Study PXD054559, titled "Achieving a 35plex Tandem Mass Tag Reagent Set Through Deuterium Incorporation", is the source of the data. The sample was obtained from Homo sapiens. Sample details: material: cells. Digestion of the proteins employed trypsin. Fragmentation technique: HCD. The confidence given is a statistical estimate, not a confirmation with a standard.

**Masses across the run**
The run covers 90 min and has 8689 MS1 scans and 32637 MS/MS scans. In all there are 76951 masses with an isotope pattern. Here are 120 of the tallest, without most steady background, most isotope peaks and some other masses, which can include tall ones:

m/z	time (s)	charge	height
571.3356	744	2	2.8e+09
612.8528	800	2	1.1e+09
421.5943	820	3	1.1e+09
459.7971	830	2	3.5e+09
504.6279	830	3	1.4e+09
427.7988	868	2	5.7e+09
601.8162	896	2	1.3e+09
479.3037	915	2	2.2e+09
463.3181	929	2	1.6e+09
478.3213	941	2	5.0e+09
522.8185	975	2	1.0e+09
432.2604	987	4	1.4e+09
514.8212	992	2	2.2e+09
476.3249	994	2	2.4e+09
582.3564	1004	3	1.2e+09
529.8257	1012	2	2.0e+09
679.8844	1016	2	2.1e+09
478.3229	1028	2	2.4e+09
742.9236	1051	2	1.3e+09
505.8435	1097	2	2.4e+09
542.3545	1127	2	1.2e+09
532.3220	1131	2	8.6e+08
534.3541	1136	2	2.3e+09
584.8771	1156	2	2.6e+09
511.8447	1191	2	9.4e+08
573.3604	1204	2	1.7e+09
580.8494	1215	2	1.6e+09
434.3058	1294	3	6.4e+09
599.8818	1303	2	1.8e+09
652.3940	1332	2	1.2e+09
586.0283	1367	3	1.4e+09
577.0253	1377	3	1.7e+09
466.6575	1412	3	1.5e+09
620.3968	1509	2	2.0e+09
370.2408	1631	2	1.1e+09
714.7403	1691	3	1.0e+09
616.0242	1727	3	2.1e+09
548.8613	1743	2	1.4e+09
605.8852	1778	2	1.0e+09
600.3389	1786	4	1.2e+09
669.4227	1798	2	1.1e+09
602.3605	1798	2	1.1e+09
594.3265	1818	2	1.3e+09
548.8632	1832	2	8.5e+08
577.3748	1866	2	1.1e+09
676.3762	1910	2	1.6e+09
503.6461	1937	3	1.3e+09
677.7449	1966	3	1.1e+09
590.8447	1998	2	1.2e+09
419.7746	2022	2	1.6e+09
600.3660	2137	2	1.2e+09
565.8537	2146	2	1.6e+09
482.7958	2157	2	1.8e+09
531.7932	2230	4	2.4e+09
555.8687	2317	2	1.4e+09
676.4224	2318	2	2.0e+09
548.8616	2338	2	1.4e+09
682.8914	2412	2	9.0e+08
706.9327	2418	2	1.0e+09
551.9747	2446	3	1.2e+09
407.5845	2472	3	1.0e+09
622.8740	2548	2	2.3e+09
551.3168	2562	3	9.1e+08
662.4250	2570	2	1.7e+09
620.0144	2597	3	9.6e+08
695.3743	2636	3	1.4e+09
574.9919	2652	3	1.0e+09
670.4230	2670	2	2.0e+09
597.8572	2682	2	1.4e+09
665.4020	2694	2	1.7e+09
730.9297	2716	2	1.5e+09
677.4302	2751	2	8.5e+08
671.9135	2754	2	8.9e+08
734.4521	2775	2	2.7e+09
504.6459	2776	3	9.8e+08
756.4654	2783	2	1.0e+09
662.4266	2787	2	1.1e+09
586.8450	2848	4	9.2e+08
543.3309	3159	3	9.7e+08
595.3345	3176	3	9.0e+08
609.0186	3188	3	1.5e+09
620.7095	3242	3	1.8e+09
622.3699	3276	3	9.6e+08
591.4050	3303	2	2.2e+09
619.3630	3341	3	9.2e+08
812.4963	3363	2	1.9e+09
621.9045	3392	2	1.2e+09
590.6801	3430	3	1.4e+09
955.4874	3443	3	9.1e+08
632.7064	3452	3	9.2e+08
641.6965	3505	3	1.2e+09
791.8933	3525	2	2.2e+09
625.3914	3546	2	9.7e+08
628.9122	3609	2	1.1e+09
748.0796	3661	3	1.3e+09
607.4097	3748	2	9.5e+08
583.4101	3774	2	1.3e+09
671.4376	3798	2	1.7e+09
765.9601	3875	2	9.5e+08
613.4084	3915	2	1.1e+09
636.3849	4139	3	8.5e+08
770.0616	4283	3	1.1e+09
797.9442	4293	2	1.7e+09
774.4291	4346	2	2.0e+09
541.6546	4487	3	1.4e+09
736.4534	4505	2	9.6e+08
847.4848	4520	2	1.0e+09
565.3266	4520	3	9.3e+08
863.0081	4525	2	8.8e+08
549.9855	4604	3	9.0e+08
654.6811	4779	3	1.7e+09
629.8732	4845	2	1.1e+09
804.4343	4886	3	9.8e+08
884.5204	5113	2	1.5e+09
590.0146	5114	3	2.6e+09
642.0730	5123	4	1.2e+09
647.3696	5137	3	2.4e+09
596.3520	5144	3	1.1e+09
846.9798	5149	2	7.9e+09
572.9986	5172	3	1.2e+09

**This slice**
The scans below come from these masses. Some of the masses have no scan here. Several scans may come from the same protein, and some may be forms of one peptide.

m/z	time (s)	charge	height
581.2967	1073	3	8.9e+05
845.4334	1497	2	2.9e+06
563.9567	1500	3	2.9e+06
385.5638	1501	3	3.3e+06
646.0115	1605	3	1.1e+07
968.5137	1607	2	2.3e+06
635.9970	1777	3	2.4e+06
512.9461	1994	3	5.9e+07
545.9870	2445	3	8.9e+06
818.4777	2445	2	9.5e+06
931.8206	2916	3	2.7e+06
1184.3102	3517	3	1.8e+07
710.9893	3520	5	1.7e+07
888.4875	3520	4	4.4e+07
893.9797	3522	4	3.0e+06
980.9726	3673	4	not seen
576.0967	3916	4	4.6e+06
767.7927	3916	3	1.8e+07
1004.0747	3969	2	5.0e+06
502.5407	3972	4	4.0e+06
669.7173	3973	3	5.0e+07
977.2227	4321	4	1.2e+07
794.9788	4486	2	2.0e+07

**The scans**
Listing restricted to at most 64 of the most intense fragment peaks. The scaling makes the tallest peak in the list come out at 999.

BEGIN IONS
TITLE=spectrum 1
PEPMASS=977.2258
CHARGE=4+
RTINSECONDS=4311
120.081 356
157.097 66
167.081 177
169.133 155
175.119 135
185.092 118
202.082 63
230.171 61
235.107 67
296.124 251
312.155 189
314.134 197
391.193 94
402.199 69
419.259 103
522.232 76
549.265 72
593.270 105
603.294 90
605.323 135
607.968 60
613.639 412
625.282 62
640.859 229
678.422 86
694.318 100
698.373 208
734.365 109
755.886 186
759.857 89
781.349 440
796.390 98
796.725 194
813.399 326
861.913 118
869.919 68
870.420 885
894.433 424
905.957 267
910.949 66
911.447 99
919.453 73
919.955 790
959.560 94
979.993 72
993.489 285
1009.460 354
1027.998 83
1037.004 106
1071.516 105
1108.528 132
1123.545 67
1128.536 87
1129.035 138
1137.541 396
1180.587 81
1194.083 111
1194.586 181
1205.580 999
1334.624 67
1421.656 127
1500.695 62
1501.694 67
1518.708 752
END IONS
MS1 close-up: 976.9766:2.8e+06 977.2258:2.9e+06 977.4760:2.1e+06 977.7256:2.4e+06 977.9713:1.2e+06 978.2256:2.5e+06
Assignment: (+304.21)-NGEENK(+304.21)DDDNVFSSNLPSEPVDISTAMSER as its M+1 isotope
Probability correct: 0.99
Competing matches: none found
From: Protein SON (SON, P18583)
Matched peaks:
ion	m/z
y1 +R	175.119
y3 +SE	391.193
y4 +M	522.232
y5 +A	593.270
y6 +T	694.318
y7 +S	781.349
y8 +I	894.433
y9 +D	1009.460
y10 +V	1108.528
y11 +P	1205.580
y11(2+)	603.294
y12 +E	1334.624
y13 +S	1421.656
y14 +P	1518.708
y14(2+)	759.857
b1 +(+304.21)-N	419.259
b3 +GE	605.323
b4 +E	734.365
b6(2+) +NK(+304.21)	640.859
b7(2+) +D	698.373
b8(2+) +D	755.886
b9(2+) +D	813.399
b10(2+) +N	870.420
b11(2+) +V	919.955
b12(2+) +F	993.489
b13(2+) +S	1037.004
b15(2+) +SN	1137.541
b16(2+) +L	1194.083
y14-H2O	1500.695
y14-NH3	1501.694
b10-NH3(2+)	861.913
b11-H2O(2+)	910.949
b11-NH3(2+)	911.447
b13-H2O(2+)	1027.998
b14-H2O(2+)	1071.516
b15-H2O(2+)	1128.536
b15-NH3(2+)	1129.035
int PS-CO	157.097
int PS-H2O	167.081
int PS	185.092
int SN	202.082
int FS	235.107
int PSE-H2O	296.124
int PVD	312.155
int PSE	314.134
int SSNL	402.199
int PSEPVD	625.282
immonium F	120.081
b16(2+) M+1	1194.586

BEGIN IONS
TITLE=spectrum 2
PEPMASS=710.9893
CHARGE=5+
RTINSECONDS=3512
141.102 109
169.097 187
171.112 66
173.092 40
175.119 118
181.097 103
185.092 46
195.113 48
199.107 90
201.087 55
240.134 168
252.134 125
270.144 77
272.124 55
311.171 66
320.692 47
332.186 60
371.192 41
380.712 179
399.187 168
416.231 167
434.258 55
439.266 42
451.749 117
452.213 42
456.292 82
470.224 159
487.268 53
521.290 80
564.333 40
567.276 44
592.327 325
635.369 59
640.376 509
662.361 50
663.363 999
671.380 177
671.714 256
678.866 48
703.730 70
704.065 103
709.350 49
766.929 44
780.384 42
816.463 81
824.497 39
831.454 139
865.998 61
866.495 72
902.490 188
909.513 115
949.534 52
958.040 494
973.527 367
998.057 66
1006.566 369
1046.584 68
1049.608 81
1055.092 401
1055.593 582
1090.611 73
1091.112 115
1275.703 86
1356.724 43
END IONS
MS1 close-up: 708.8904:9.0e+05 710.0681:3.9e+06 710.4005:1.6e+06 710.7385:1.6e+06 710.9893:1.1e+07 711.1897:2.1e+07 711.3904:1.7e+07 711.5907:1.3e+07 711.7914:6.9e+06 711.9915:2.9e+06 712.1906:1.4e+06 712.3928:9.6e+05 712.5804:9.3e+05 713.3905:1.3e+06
Assignment: (+304.21)-ESAAPAAAPTAEAPPPSVVTRPEPQALPSPAIR
Probability correct: 0.99
Competing matches: none found
From: Probable ATP-dependent RNA helicase DDX17 (DDX17, Q92841)
Matched peaks:
ion	m/z
y1 +R	175.119
y4 +PAI	456.292
y6 +PS	640.376
y6(2+)	320.692
y8 +AL	824.497
y10 +PQ	1049.608
y12 +PE	1275.703
y14(2+) +TR	766.929
y15(2+) +V	816.463
y16(2+) +V	865.998
y17(2+) +S	909.513
y18(2+) +P	958.040
y19(2+) +P	1006.566
y19(3+)	671.380
y20(2+) +P	1055.092
y20(3+)	703.730
y21(2+) +A	1090.611
b1 +(+304.21)-E	434.258
b2 +S	521.290
b3 +A	592.327
b4 +A	663.363
b6 +PA	831.454
b7 +A	902.490
b8 +A	973.527
y4-NH3	439.266
y18-NH3(2+)	949.534
y19-NH3(2+)	998.057
y20-NH3(2+)	1046.584
a3	564.333
a4	635.369
int AP-CO	141.102
int AP	169.097
int PT-CO	171.112
int TA	173.092
int PT-H2O	181.097
int PS	185.092
int PP	195.113
int PT	199.107
int AE	201.087
int AAP	240.134
int APT-H2O	252.134
int APT	270.144
int AEA	272.124
int AAPA	311.171
int PTAE	399.187
int PEPQ	452.213
int PTAEA	470.224
int PTAEAP	567.276
y19(3+) M+1	671.714
y20(3+) M+1	704.065
y16(2+) M+1	866.495
y20(2+) M+1	1055.593
y21(2+) M+1	1091.112

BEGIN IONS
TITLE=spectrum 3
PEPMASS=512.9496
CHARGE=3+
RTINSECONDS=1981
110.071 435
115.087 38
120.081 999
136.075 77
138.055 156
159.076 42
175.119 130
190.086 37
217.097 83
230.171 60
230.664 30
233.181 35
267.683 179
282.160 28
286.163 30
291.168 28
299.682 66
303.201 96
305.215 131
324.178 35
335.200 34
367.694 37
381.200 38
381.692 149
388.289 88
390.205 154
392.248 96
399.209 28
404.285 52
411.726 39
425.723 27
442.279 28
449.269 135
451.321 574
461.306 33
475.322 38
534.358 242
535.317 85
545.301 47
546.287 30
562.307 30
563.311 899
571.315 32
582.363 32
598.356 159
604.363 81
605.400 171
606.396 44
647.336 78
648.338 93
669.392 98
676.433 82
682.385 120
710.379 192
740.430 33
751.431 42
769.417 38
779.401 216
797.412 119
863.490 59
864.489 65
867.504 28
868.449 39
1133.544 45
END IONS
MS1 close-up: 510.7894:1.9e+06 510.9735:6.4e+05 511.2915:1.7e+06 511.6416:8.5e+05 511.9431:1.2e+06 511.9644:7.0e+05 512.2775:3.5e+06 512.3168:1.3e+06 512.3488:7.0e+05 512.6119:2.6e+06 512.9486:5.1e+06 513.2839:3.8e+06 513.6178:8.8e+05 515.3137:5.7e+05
Assignment: (+304.21)-SGNFSAAM(+15.99)K(+304.21)
Probability correct: 0.99
Competing matches: none found
From: Protein SON (SON, P18583)
Matched peaks:
ion	m/z
y1 +K(+304.21)	451.321
y2 +M(+15.99)	598.356
y2(2+)	299.682
y3 +A	669.392
y3(2+)	335.200
y4 +A	740.430
b1 +(+304.21)-S	392.248
b2 +G	449.269
b3 +N	563.311
b4 +F	710.379
b5 +S	797.412
b6 +A	868.449
y2-CH4SO	534.358
y2-CH4SO(2+)	267.683
y2-NH3(2+)	291.168
y3-CH4SO(2+)	303.201
y4-CH4SO	676.433
b3-H2O	545.301
b3-NH3	546.287
b5-H2O	779.401
a3	535.317
a4	682.385
a5	769.417
int SA	159.076
immonium F	120.081
whole tag	305.215

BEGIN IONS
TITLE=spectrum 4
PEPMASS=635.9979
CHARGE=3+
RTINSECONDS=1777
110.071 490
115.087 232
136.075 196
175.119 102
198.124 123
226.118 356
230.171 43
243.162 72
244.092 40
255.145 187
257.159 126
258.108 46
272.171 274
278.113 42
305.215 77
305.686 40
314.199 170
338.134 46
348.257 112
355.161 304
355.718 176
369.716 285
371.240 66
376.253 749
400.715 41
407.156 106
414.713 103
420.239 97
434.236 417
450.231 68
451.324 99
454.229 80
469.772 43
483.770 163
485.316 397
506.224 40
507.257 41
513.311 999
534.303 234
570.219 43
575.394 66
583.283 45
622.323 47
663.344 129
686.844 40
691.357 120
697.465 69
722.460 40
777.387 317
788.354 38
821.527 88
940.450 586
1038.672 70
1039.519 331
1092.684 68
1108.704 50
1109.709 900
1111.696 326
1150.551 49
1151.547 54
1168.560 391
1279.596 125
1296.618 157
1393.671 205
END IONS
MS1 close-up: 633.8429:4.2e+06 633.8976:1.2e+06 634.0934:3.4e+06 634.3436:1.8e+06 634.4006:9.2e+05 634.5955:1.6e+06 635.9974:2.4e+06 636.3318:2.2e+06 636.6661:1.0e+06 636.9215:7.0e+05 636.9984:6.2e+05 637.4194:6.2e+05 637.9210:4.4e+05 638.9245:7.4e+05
Assignment: (+304.21)-AHPQEVYNEYVPR
Probability correct: 0.99
Competing matches: none found
From: Zinc transporter ZIP6 (SLC39A6, Q13433)
Matched peaks:
ion	m/z
y1 +R	175.119
y2 +P	272.171
y3 +V	371.240
y4 +Y	534.303
y5 +E	663.344
y6 +N	777.387
y7 +Y	940.450
y8 +V	1039.519
y9 +E	1168.560
y10 +Q	1296.618
y11 +P	1393.671
b1 +(+304.21)-A	376.253
b2 +H	513.311
b2(2+)	257.159
b3(2+) +P	305.686
b4(2+) +Q	369.716
b5(2+) +E	434.236
b6(2+) +V	483.770
b8(2+) +YN	622.323
b9(2+) +E	686.844
y2-NH3	255.145
y9-H2O	1150.551
y9-NH3	1151.547
y10-NH3	1279.596
a1	348.257
a2	485.316
int PQ-CO	198.124
int PQ	226.118
int NE	244.092
int QE	258.108
int YN	278.113
int PQE	355.161
int YNE	407.156
int PQEV	454.229
int EVYN	506.224
int YNEY	570.219
immonium H	110.071
immonium Y	136.075
whole tag	305.215

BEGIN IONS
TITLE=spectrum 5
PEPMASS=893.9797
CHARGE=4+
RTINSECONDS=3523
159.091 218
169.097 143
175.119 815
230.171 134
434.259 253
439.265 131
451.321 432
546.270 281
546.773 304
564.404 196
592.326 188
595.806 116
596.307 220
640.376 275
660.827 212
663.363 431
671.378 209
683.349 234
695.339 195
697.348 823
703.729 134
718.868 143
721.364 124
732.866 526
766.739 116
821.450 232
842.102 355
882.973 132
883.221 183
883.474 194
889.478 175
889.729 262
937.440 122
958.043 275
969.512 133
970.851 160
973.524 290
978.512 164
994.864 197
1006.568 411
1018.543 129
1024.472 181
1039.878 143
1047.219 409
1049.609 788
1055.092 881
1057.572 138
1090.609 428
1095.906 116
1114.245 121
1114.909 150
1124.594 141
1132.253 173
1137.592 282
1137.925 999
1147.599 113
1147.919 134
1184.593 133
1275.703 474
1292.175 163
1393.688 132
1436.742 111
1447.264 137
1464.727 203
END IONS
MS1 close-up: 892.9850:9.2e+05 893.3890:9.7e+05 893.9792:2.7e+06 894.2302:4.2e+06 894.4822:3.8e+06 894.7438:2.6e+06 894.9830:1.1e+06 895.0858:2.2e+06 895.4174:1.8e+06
Assignment: (+304.21)-ESAAPAAAPTAEAPPPSVVTRPEPQALPSPAIR with a sodium ion in place of a proton (+21.982 Da) (unlocalised)
Probability correct: 0.40
Competing matches: none of these (0.60)
From: Probable ATP-dependent RNA helicase DDX17 (DDX17, Q92841), if the peptide is right
Matched peaks:
ion	m/z
y1 +R	175.119
y6	640.376
y10	1049.609
y12 +PE	1275.703
y18(2+)	958.043
y19(2+) +P	1006.568
y19(3+)	671.378
y20(2+) +P	1055.092
y20(3+)	703.729
y21(2+) +A	1090.609
y29(3+)	970.851
y32(3+) +SAA	1047.219
b1 +(+304.21)-E	434.259
b3 +SA	592.326
b4 +A	663.363
b8	973.524
b12	1393.688
b13 +A	1464.727
y4-NH3	439.265
y25-NH3(2+)	1292.175
y29-NH3(2+)	1447.264
p-H2O(4+)	889.478
p-NH3(4+)	889.729
int AP	169.097

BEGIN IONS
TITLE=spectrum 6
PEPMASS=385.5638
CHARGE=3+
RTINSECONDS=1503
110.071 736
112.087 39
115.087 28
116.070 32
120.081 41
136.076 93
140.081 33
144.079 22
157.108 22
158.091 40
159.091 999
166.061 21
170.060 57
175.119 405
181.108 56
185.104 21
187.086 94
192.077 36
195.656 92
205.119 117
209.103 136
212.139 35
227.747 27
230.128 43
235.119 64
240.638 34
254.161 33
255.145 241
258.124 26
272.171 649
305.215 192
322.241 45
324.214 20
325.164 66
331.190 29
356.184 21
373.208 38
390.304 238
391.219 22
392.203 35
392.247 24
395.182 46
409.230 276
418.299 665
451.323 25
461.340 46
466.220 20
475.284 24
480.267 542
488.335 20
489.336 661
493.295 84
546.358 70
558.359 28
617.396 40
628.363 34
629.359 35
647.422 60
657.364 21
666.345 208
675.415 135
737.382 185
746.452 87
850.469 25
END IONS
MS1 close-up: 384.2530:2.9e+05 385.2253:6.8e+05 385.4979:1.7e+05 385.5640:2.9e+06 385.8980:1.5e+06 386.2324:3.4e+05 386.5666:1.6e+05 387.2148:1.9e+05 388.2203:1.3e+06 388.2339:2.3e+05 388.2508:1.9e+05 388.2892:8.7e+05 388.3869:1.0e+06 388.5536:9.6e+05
Assignment: (+304.21)-IAWAHPR
Probability correct: 0.99
Competing matches: none found
From: Phosphatidylinositol 4-kinase type 2-beta (PI4K2B, Q8TCG2)
Matched peaks:
ion	m/z
y1 +R	175.119
y2 +P	272.171
y3 +H	409.230
y3(2+)	205.119
y4 +A	480.267
y4(2+)	240.638
y5 +W	666.345
y6 +A	737.382
b1 +(+304.21)-I	418.299
b2 +A	489.336
b3 +W	675.415
b4 +A	746.452
y1-H2O	157.108
y1-NH3	158.091
y2-H2O	254.161
y2-NH3	255.145
y3-H2O	391.219
y3-NH3	392.203
y5-NH3(2+)	325.164
a1	390.304
a2	461.340
a3	647.422
int AH-CO	181.108
int AH	209.103
int AW-CO	230.128
int HP	235.119
int AW	258.124
int WAH	395.182
int AWAH	466.220
immonium H	110.071
immonium R-NH3	112.087
immonium W	159.091
whole tag	305.215

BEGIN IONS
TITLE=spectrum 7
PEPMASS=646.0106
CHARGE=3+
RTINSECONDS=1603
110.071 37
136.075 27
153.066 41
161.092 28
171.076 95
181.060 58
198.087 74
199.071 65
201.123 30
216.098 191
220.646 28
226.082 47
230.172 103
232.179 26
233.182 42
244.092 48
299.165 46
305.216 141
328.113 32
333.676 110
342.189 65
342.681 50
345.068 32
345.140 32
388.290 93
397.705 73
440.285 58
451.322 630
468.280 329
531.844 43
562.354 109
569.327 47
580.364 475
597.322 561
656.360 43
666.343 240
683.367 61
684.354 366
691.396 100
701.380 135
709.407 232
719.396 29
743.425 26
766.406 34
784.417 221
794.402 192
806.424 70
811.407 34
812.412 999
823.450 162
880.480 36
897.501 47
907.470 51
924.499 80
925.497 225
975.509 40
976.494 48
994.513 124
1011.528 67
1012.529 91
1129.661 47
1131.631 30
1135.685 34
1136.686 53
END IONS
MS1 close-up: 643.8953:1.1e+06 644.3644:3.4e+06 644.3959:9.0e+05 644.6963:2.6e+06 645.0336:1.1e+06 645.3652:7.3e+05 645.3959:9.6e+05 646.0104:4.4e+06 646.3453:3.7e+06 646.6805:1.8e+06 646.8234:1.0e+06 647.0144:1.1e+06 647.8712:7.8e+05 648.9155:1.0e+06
Assignment: (+304.21)-YESQLSTNEEK(+304.21)
Probability correct: 0.99
Competing matches: none found
From: Zinc transporter ZIP6 (SLC39A6, Q13433)
Matched peaks:
ion	m/z
y1 +K(+304.21)	451.322
y2 +E	580.364
y3 +E	709.407
y4 +N	823.450
y5 +T	924.499
y6 +S	1011.528
b1 +(+304.21)-Y	468.280
b2 +E	597.322
b3 +S	684.354
b4 +Q	812.412
b5 +L	925.497
b6 +S	1012.529
y2-H2O	562.354
y3-H2O	691.396
y4-NH3	806.424
b3-H2O	666.343
b4-H2O	794.402
b6-H2O	994.513
a1	440.285
a2	569.327
a3	656.360
a4	784.417
a5	897.501
int SQ-H2O	198.087
int LS	201.123
int SQ	216.098
int NE-H2O	226.082
int NE	244.092
int ESQ	345.140
immonium Y	136.075
whole tag	305.216

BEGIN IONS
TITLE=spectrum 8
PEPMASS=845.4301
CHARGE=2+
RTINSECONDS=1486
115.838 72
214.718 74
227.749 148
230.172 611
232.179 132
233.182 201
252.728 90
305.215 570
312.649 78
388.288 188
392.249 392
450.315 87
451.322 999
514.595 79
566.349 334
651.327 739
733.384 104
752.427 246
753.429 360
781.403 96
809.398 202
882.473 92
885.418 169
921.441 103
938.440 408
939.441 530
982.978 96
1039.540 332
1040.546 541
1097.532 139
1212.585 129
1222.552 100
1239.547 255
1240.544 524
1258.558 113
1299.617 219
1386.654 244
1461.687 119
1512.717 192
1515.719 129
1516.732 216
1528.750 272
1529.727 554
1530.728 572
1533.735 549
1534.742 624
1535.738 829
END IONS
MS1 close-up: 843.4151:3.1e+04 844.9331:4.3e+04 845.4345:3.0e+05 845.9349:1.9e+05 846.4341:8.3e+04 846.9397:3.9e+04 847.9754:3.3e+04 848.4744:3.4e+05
Assignment: (+304.21)-SSGDGTEWDK(+304.21)
Probability correct: 0.99
Competing matches: none found
From: Striatin-3 (STRN3, Q13033)
Matched peaks:
ion	m/z
y1 +K(+304.21)	451.322
y2 +D	566.349
y3 +W	752.427
y6 +GTE	1039.540
b1 +(+304.21)-S	392.249
b4 +SGD	651.327
b6 +GT	809.398
b7 +E	938.440
b9 +WD	1239.547
a6	781.403
whole tag	305.215

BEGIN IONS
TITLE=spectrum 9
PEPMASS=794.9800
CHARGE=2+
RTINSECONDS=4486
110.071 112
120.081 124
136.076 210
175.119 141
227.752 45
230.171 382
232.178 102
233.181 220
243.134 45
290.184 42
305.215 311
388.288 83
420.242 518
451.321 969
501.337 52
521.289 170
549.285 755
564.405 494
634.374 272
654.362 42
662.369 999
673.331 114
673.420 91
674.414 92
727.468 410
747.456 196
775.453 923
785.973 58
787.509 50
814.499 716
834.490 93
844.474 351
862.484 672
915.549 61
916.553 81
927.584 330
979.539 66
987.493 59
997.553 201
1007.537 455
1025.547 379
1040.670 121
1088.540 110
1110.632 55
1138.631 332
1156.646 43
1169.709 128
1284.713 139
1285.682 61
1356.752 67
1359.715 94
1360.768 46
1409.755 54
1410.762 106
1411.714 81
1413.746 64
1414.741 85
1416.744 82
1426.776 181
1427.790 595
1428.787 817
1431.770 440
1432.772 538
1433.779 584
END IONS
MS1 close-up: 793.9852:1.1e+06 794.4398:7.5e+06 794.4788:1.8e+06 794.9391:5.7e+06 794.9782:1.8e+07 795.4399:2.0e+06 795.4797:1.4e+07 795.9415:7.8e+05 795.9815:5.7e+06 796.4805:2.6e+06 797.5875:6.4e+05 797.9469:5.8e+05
Assignment: (+304.21)-DELLSYIK(+304.21)
Probability correct: 0.99
Competing matches: none found
From: CCA tRNA nucleotidyltransferase 1, mitochondrial (TRNT1, Q96Q11)
Matched peaks:
ion	m/z
y1 +K(+304.21)	451.321
y2 +I	564.405
y3 +Y	727.468
y4 +S	814.499
y5 +L	927.584
y6 +L	1040.670
y7 +E	1169.709
b1 +(+304.21)-D	420.242
b2 +E	549.285
b3 +L	662.369
b4 +L	775.453
b5 +S	862.484
b6 +Y	1025.547
b7 +I	1138.631
b5-H2O	844.474
b6-H2O	1007.537
a2	521.289
a3	634.374
a4	747.456
a5	834.490
a6	997.553
a7	1110.632
p-H2O(2+)	785.973
int EL	243.134
immonium Y	136.076
whole tag	305.215

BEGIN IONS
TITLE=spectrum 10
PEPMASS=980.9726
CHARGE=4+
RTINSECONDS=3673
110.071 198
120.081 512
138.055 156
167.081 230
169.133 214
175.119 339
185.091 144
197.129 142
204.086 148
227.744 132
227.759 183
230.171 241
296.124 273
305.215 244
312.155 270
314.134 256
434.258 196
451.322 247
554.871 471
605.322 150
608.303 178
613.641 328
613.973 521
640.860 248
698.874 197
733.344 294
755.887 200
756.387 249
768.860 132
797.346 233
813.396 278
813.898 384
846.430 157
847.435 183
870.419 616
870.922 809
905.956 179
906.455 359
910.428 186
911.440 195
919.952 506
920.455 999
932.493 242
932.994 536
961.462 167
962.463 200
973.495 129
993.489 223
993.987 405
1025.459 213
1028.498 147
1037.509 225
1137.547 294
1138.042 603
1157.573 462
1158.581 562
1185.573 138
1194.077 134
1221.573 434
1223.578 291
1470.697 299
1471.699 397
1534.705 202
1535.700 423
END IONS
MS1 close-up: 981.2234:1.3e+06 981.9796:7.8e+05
Assignment: (+304.21)-NGEENK(+304.21)DDDNVFSSNLPSEPVDISTAM(+15.99)SER
Probability correct: 0.90
Competing matches: none found
From: Protein SON (SON, P18583)
Matched peaks:
ion	m/z
y1 +R	175.119
y7	797.346
y8 +I	910.428
y9 +D	1025.459
y11 +PV	1221.573
y14 +PSE	1534.705
b3 +(+304.21)-NGE	605.322
b6(2+) +ENK(+304.21)	640.860
b8(2+) +DD	755.887
b9(2+) +D	813.396
b10(2+) +N	870.419
b11(2+) +V	919.952
b12(2+) +F	993.489
b15(2+) +SSN	1137.547
b16(2+) +L	1194.077
y7-CH4SO	733.344
y8-CH4SO	846.430
y9-CH4SO	961.462
y11-CH4SO	1157.573
b11-NH3(2+)	911.440
b13-NH3(2+)	1028.498
b16-NH3(2+)	1185.573
int PSE-H2O	296.124
int PVD	312.155
int PSE	314.134
immonium F	120.081
whole tag	305.215
b8(2+) M+1	756.387
b9(2+) M+1	813.898
b10(2+) M+1	870.922
b11(2+) M+1	920.455
y9-CH4SO M+1	962.463
b12(2+) M+1	993.987
b15(2+) M+1	1138.042
y11-CH4SO M+1	1158.581

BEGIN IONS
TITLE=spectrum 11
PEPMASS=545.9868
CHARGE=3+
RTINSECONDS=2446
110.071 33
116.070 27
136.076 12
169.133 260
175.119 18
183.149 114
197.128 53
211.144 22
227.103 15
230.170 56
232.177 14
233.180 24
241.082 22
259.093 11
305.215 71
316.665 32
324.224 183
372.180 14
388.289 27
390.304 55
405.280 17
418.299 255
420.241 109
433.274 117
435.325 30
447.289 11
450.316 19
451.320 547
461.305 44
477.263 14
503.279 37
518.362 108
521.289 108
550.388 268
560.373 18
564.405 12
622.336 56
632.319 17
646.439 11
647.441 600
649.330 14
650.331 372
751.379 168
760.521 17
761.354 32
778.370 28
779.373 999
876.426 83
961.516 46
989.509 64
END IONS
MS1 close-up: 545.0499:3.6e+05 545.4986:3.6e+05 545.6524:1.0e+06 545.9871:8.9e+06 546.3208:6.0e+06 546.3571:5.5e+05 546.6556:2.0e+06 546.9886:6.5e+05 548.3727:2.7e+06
Assignment: (+304.21)-DTEEPLPVK(+304.21)
Probability correct: 0.99
Competing matches: none found
From: Protein SON (SON, P18583)
Matched peaks:
ion	m/z
y1 +K(+304.21)	451.320
y2 +V	550.388
y3 +P	647.441
y3(2+)	324.224
y4 +L	760.521
b1 +(+304.21)-D	420.241
b2 +T	521.289
b3 +E	650.331
b4 +E	779.373
b5 +P	876.426
b6 +L	989.509
b2-H2O	503.279
b3-H2O	632.319
a3	622.336
a4	751.379
a6	961.516
int PV-CO	169.133
int PL-CO	183.149
int PV	197.128
int PL	211.144
int EP	227.103
int EE-H2O	241.082
int EE	259.093
whole tag	305.215

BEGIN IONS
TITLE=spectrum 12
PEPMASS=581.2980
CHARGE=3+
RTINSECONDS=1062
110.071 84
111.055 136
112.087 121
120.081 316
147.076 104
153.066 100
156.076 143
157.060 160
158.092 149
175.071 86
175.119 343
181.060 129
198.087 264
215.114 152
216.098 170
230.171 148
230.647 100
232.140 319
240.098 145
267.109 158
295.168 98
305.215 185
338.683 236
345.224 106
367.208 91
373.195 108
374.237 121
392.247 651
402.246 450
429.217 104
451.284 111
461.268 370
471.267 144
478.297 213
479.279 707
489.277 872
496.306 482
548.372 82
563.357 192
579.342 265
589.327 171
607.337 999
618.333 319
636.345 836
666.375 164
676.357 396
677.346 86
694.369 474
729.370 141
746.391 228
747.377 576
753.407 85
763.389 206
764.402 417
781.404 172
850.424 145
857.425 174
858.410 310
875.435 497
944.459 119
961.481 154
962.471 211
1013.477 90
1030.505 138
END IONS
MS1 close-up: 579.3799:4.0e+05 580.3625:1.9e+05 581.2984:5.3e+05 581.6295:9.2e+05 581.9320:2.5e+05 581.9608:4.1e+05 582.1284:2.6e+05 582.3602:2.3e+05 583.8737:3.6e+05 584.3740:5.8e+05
Assignment: (+304.21)-SSQSSS(-18.01)QQFSGIGR
Probability correct: 0.85
Competing matches: none of these (0.15)
From: Probable ATP-dependent RNA helicase DDX17 (DDX17, Q92841)
Matched peaks:
ion	m/z
y1 +R	175.119
y2 +G	232.140
y3 +I	345.224
y4 +G	402.246
y5 +S	489.277
y6 +F	636.345
y7 +Q	764.402
y9 +S(-18.01)Q	961.481
b1 +(+304.21)-S	392.247
b2 +S	479.279
b3 +Q	607.337
b4 +S	694.369
b5 +S	781.404
b6 +S(-18.01)	850.424
y1-NH3	158.092
y2-NH3	215.114
y5-H2O	471.267
y6-H2O	618.333
y7-H2O	746.391
y7-NH3	747.377
y8-NH3	875.435
y9-NH3	944.459
y10-H2O	1030.505
b2-H2O	461.268
b3-H2O	589.327
b4-H2O	676.357
b4-NH3	677.346
b5-H2O	763.389
a2	451.284
a3	579.342
a4	666.375
a5	753.407
int SS-CO	147.076
int SS(-18.01)	157.060
int SS	175.071
int S(-18.01)Q	198.087
int SQ	216.098
immonium R-NH3	112.087
immonium F	120.081
whole tag	305.215

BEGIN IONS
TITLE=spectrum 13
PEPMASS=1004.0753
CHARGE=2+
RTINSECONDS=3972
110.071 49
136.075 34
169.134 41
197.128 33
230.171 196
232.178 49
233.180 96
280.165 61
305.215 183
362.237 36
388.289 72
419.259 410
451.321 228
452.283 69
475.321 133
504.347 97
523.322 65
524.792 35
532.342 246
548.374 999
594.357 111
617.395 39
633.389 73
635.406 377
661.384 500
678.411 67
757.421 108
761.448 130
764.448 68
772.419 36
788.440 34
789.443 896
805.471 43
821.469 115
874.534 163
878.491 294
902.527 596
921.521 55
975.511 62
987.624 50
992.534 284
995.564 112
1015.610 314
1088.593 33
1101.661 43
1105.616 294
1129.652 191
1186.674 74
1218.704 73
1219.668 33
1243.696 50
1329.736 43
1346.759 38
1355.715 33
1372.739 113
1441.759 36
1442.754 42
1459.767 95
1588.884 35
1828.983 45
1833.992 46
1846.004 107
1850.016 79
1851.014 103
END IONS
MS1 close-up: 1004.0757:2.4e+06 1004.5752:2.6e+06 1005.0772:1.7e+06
Assignment: (+304.21)-NLEQILNGGESPK(+304.21)
Probability correct: 0.99
Competing matches: none found
From: Striatin-3 (STRN3, Q13033)
Matched peaks:
ion	m/z
y1 +K(+304.21)	451.321
y2 +P	548.374
y3 +S	635.406
y4 +E	764.448
y5 +G	821.469
y6 +G	878.491
y7 +N	992.534
y8 +L	1105.616
y9 +I	1218.704
y10 +Q	1346.759
y12 +LE	1588.884
b1 +(+304.21)-N	419.259
b2 +L	532.342
b3 +E	661.384
b4 +Q	789.443
b5 +I	902.527
b6 +L	1015.610
b7 +N	1129.652
b8 +G	1186.674
b9 +G	1243.696
b10 +E	1372.739
b11 +S	1459.767
y3-H2O	617.395
y7-NH3	975.511
y8-NH3	1088.593
y10-NH3	1329.736
b4-NH3	772.419
b10-NH3	1355.715
b11-H2O	1441.759
b11-NH3	1442.754
a2	504.347
a3	633.389
a4	761.448
a5	874.534
a7	1101.661
p-NH3(2+)	995.564
whole tag	305.215

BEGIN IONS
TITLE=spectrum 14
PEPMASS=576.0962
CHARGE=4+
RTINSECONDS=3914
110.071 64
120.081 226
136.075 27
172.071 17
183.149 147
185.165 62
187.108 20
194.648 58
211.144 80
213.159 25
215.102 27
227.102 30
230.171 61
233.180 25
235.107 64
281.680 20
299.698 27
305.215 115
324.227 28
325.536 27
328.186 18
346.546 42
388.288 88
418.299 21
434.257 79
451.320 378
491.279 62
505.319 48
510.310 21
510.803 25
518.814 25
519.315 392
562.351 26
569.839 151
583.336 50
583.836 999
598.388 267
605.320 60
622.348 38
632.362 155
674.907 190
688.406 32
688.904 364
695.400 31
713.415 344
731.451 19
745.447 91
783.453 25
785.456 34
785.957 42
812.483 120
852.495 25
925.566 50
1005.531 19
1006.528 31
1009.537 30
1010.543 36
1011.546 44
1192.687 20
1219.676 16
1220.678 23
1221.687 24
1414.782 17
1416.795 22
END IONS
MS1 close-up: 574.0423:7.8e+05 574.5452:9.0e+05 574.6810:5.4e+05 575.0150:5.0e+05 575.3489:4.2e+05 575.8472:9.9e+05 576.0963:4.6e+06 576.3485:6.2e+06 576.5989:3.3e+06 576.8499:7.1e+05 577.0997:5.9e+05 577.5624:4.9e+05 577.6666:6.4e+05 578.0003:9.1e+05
Assignment: (+304.21)-EGNK(+304.21)EPILVDFK(+304.21)
Probability correct: 0.99
Competing matches: none found
From: Protein SON (SON, P18583)
Matched peaks:
ion	m/z
y1 +K(+304.21)	451.320
y2 +F	598.388
y2(2+)	299.698
y3 +D	713.415
y4 +V	812.483
y5 +L	925.566
b1 +(+304.21)-E	434.257
b2 +G	491.279
b3 +N	605.320
b4(2+) +K(+304.21)	519.315
b5(2+) +E	583.836
b6(2+) +P	632.362
b7(2+) +I	688.904
b8(2+) +L	745.447
b10(2+) +VD	852.495
y3-H2O	695.400
b4-H2O(2+)	510.310
b4-NH3(2+)	510.803
int GN	172.071
int PI-CO	183.149
int LV-CO	185.165
int VD-CO	187.108
int PI	211.144
int LV	213.159
int VD	215.102
int EP	227.102
int PIL	324.227
int LVD	328.186
int K(+304.21)E	562.351
immonium F	120.081
whole tag	305.215

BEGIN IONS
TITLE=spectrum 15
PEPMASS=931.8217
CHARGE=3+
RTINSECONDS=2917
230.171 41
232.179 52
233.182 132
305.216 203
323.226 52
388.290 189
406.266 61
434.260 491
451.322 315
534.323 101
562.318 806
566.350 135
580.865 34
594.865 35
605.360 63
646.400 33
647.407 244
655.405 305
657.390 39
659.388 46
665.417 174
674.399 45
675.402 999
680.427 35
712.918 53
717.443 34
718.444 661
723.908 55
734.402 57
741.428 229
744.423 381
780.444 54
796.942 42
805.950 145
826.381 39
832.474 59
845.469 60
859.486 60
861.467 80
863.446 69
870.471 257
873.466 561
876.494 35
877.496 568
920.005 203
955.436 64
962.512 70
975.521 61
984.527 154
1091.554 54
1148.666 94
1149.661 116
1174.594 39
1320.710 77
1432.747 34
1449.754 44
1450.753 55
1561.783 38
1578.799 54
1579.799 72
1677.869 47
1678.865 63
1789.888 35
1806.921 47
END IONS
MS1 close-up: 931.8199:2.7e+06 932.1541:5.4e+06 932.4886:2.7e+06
Assignment: (+304.21)-EQIC(+47.98)EVEEGDK(+304.21)PDVDK(+304.21)
Probability correct: 0.90
Competing matches: none found
From: Retinaldehyde dehydrogenase 3 (ALDH1A3, P47895)
Matched peaks:
ion	m/z
y1 +K(+304.21)	451.322
y2 +D	566.350
y3 +V	665.417
y4 +D	780.444
y5 +P	877.496
y6(2+) +K(+304.21)	655.405
y7(2+) +D	712.918
y8(2+) +G	741.428
y9(2+) +E	805.950
y10(2+) +E	870.471
y11(2+) +V	920.005
y12(2+) +E	984.527
b1 +(+304.21)-E	434.260
b2 +Q	562.318
b3 +I	675.402
b5 +C(+47.98)E	955.436
y5-H2O	859.486
y6-H2O(2+)	646.400
y9-H2O(2+)	796.942
y10-H2O(2+)	861.467
y12-H2O(2+)	975.521
b3-H2O	657.390
a1	406.266
a2	534.323
a3	647.407
int GDK(+304.21)	605.360
int EGDK(+304.21)	734.402
whole tag	305.216

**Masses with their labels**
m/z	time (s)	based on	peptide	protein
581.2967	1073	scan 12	(+304.21)-SSQSSS(-18.01)QQFSGIGR	DDX17
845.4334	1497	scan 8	(+304.21)-SSGDGTEWDK(+304.21)	STRN3
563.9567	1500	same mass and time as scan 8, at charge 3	(+304.21)-SSGDGTEWDK(+304.21)	STRN3
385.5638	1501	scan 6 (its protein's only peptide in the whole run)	(+304.21)-IAWAHPR	PI4K2B (rests on one peptide)
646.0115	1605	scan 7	(+304.21)-YESQLSTNEEK(+304.21)	SLC39A6
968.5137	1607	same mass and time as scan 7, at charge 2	(+304.21)-YESQLSTNEEK(+304.21)	SLC39A6
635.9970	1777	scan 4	(+304.21)-AHPQEVYNEYVPR	SLC39A6
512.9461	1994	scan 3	(+304.21)-SGNFSAAM(+15.99)K(+304.21)	SON
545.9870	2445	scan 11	(+304.21)-DTEEPLPVK(+304.21)	SON
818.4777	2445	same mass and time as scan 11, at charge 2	(+304.21)-DTEEPLPVK(+304.21)	SON
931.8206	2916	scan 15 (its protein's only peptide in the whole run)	(+304.21)-EQIC(+47.98)EVEEGDK(+304.21)PDVDK(+304.21)	ALDH1A3 (rests on one peptide)
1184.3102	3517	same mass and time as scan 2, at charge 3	(+304.21)-ESAAPAAAPTAEAPPPSVVTRPEPQALPSPAIR	DDX17
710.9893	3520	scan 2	(+304.21)-ESAAPAAAPTAEAPPPSVVTRPEPQALPSPAIR	DDX17
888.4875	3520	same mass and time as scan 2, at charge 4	(+304.21)-ESAAPAAAPTAEAPPPSVVTRPEPQALPSPAIR	DDX17
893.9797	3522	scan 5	(+304.21)-ESAAPAAAPTAEAPPPSVVTRPEPQALPSPAIR + a sodium ion in place of a proton (+21.982 Da) (site open) (only a guess)	DDX17, if the peptide is right
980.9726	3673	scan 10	(+304.21)-NGEENK(+304.21)DDDNVFSSNLPSEPVDISTAM(+15.99)SER	SON
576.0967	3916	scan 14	(+304.21)-EGNK(+304.21)EPILVDFK(+304.21)	SON
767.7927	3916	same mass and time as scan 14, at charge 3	(+304.21)-EGNK(+304.21)EPILVDFK(+304.21)	SON
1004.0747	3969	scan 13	(+304.21)-NLEQILNGGESPK(+304.21)	STRN3
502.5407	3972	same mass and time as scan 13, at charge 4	(+304.21)-NLEQILNGGESPK(+304.21)	STRN3
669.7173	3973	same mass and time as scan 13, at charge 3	(+304.21)-NLEQILNGGESPK(+304.21)	STRN3
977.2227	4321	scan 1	(+304.21)-NGEENK(+304.21)DDDNVFSSNLPSEPVDISTAMSER as its M+1 isotope	SON
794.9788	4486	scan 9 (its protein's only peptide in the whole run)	(+304.21)-DELLSYIK(+304.21)	TRNT1 (rests on one peptide)

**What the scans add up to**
- Scans 1, 3, 10, 11 and 14: 4 peptides of Protein SON (SON, P18583). These scans cover residues 1678-1686, 2201-2230, 2329-2340 and 2357-2365 of its 2426 residues.
- Scans 2 and 12: 2 peptides of Probable ATP-dependent RNA helicase DDX17 (DDX17, Q92841). These scans cover residues 36-68 and 671-684 of its 729 residues. Scan 5 may belong here too.
- Scans 4 and 7: 2 peptides of Zinc transporter ZIP6 (SLC39A6, Q13433). These scans cover residues 473-483 and 522-534 of its 755 residues.
- Scans 8 and 13: 2 peptides of Striatin-3 (STRN3, Q13033). These scans cover residues 219-231 and 322-331 of its 797 residues.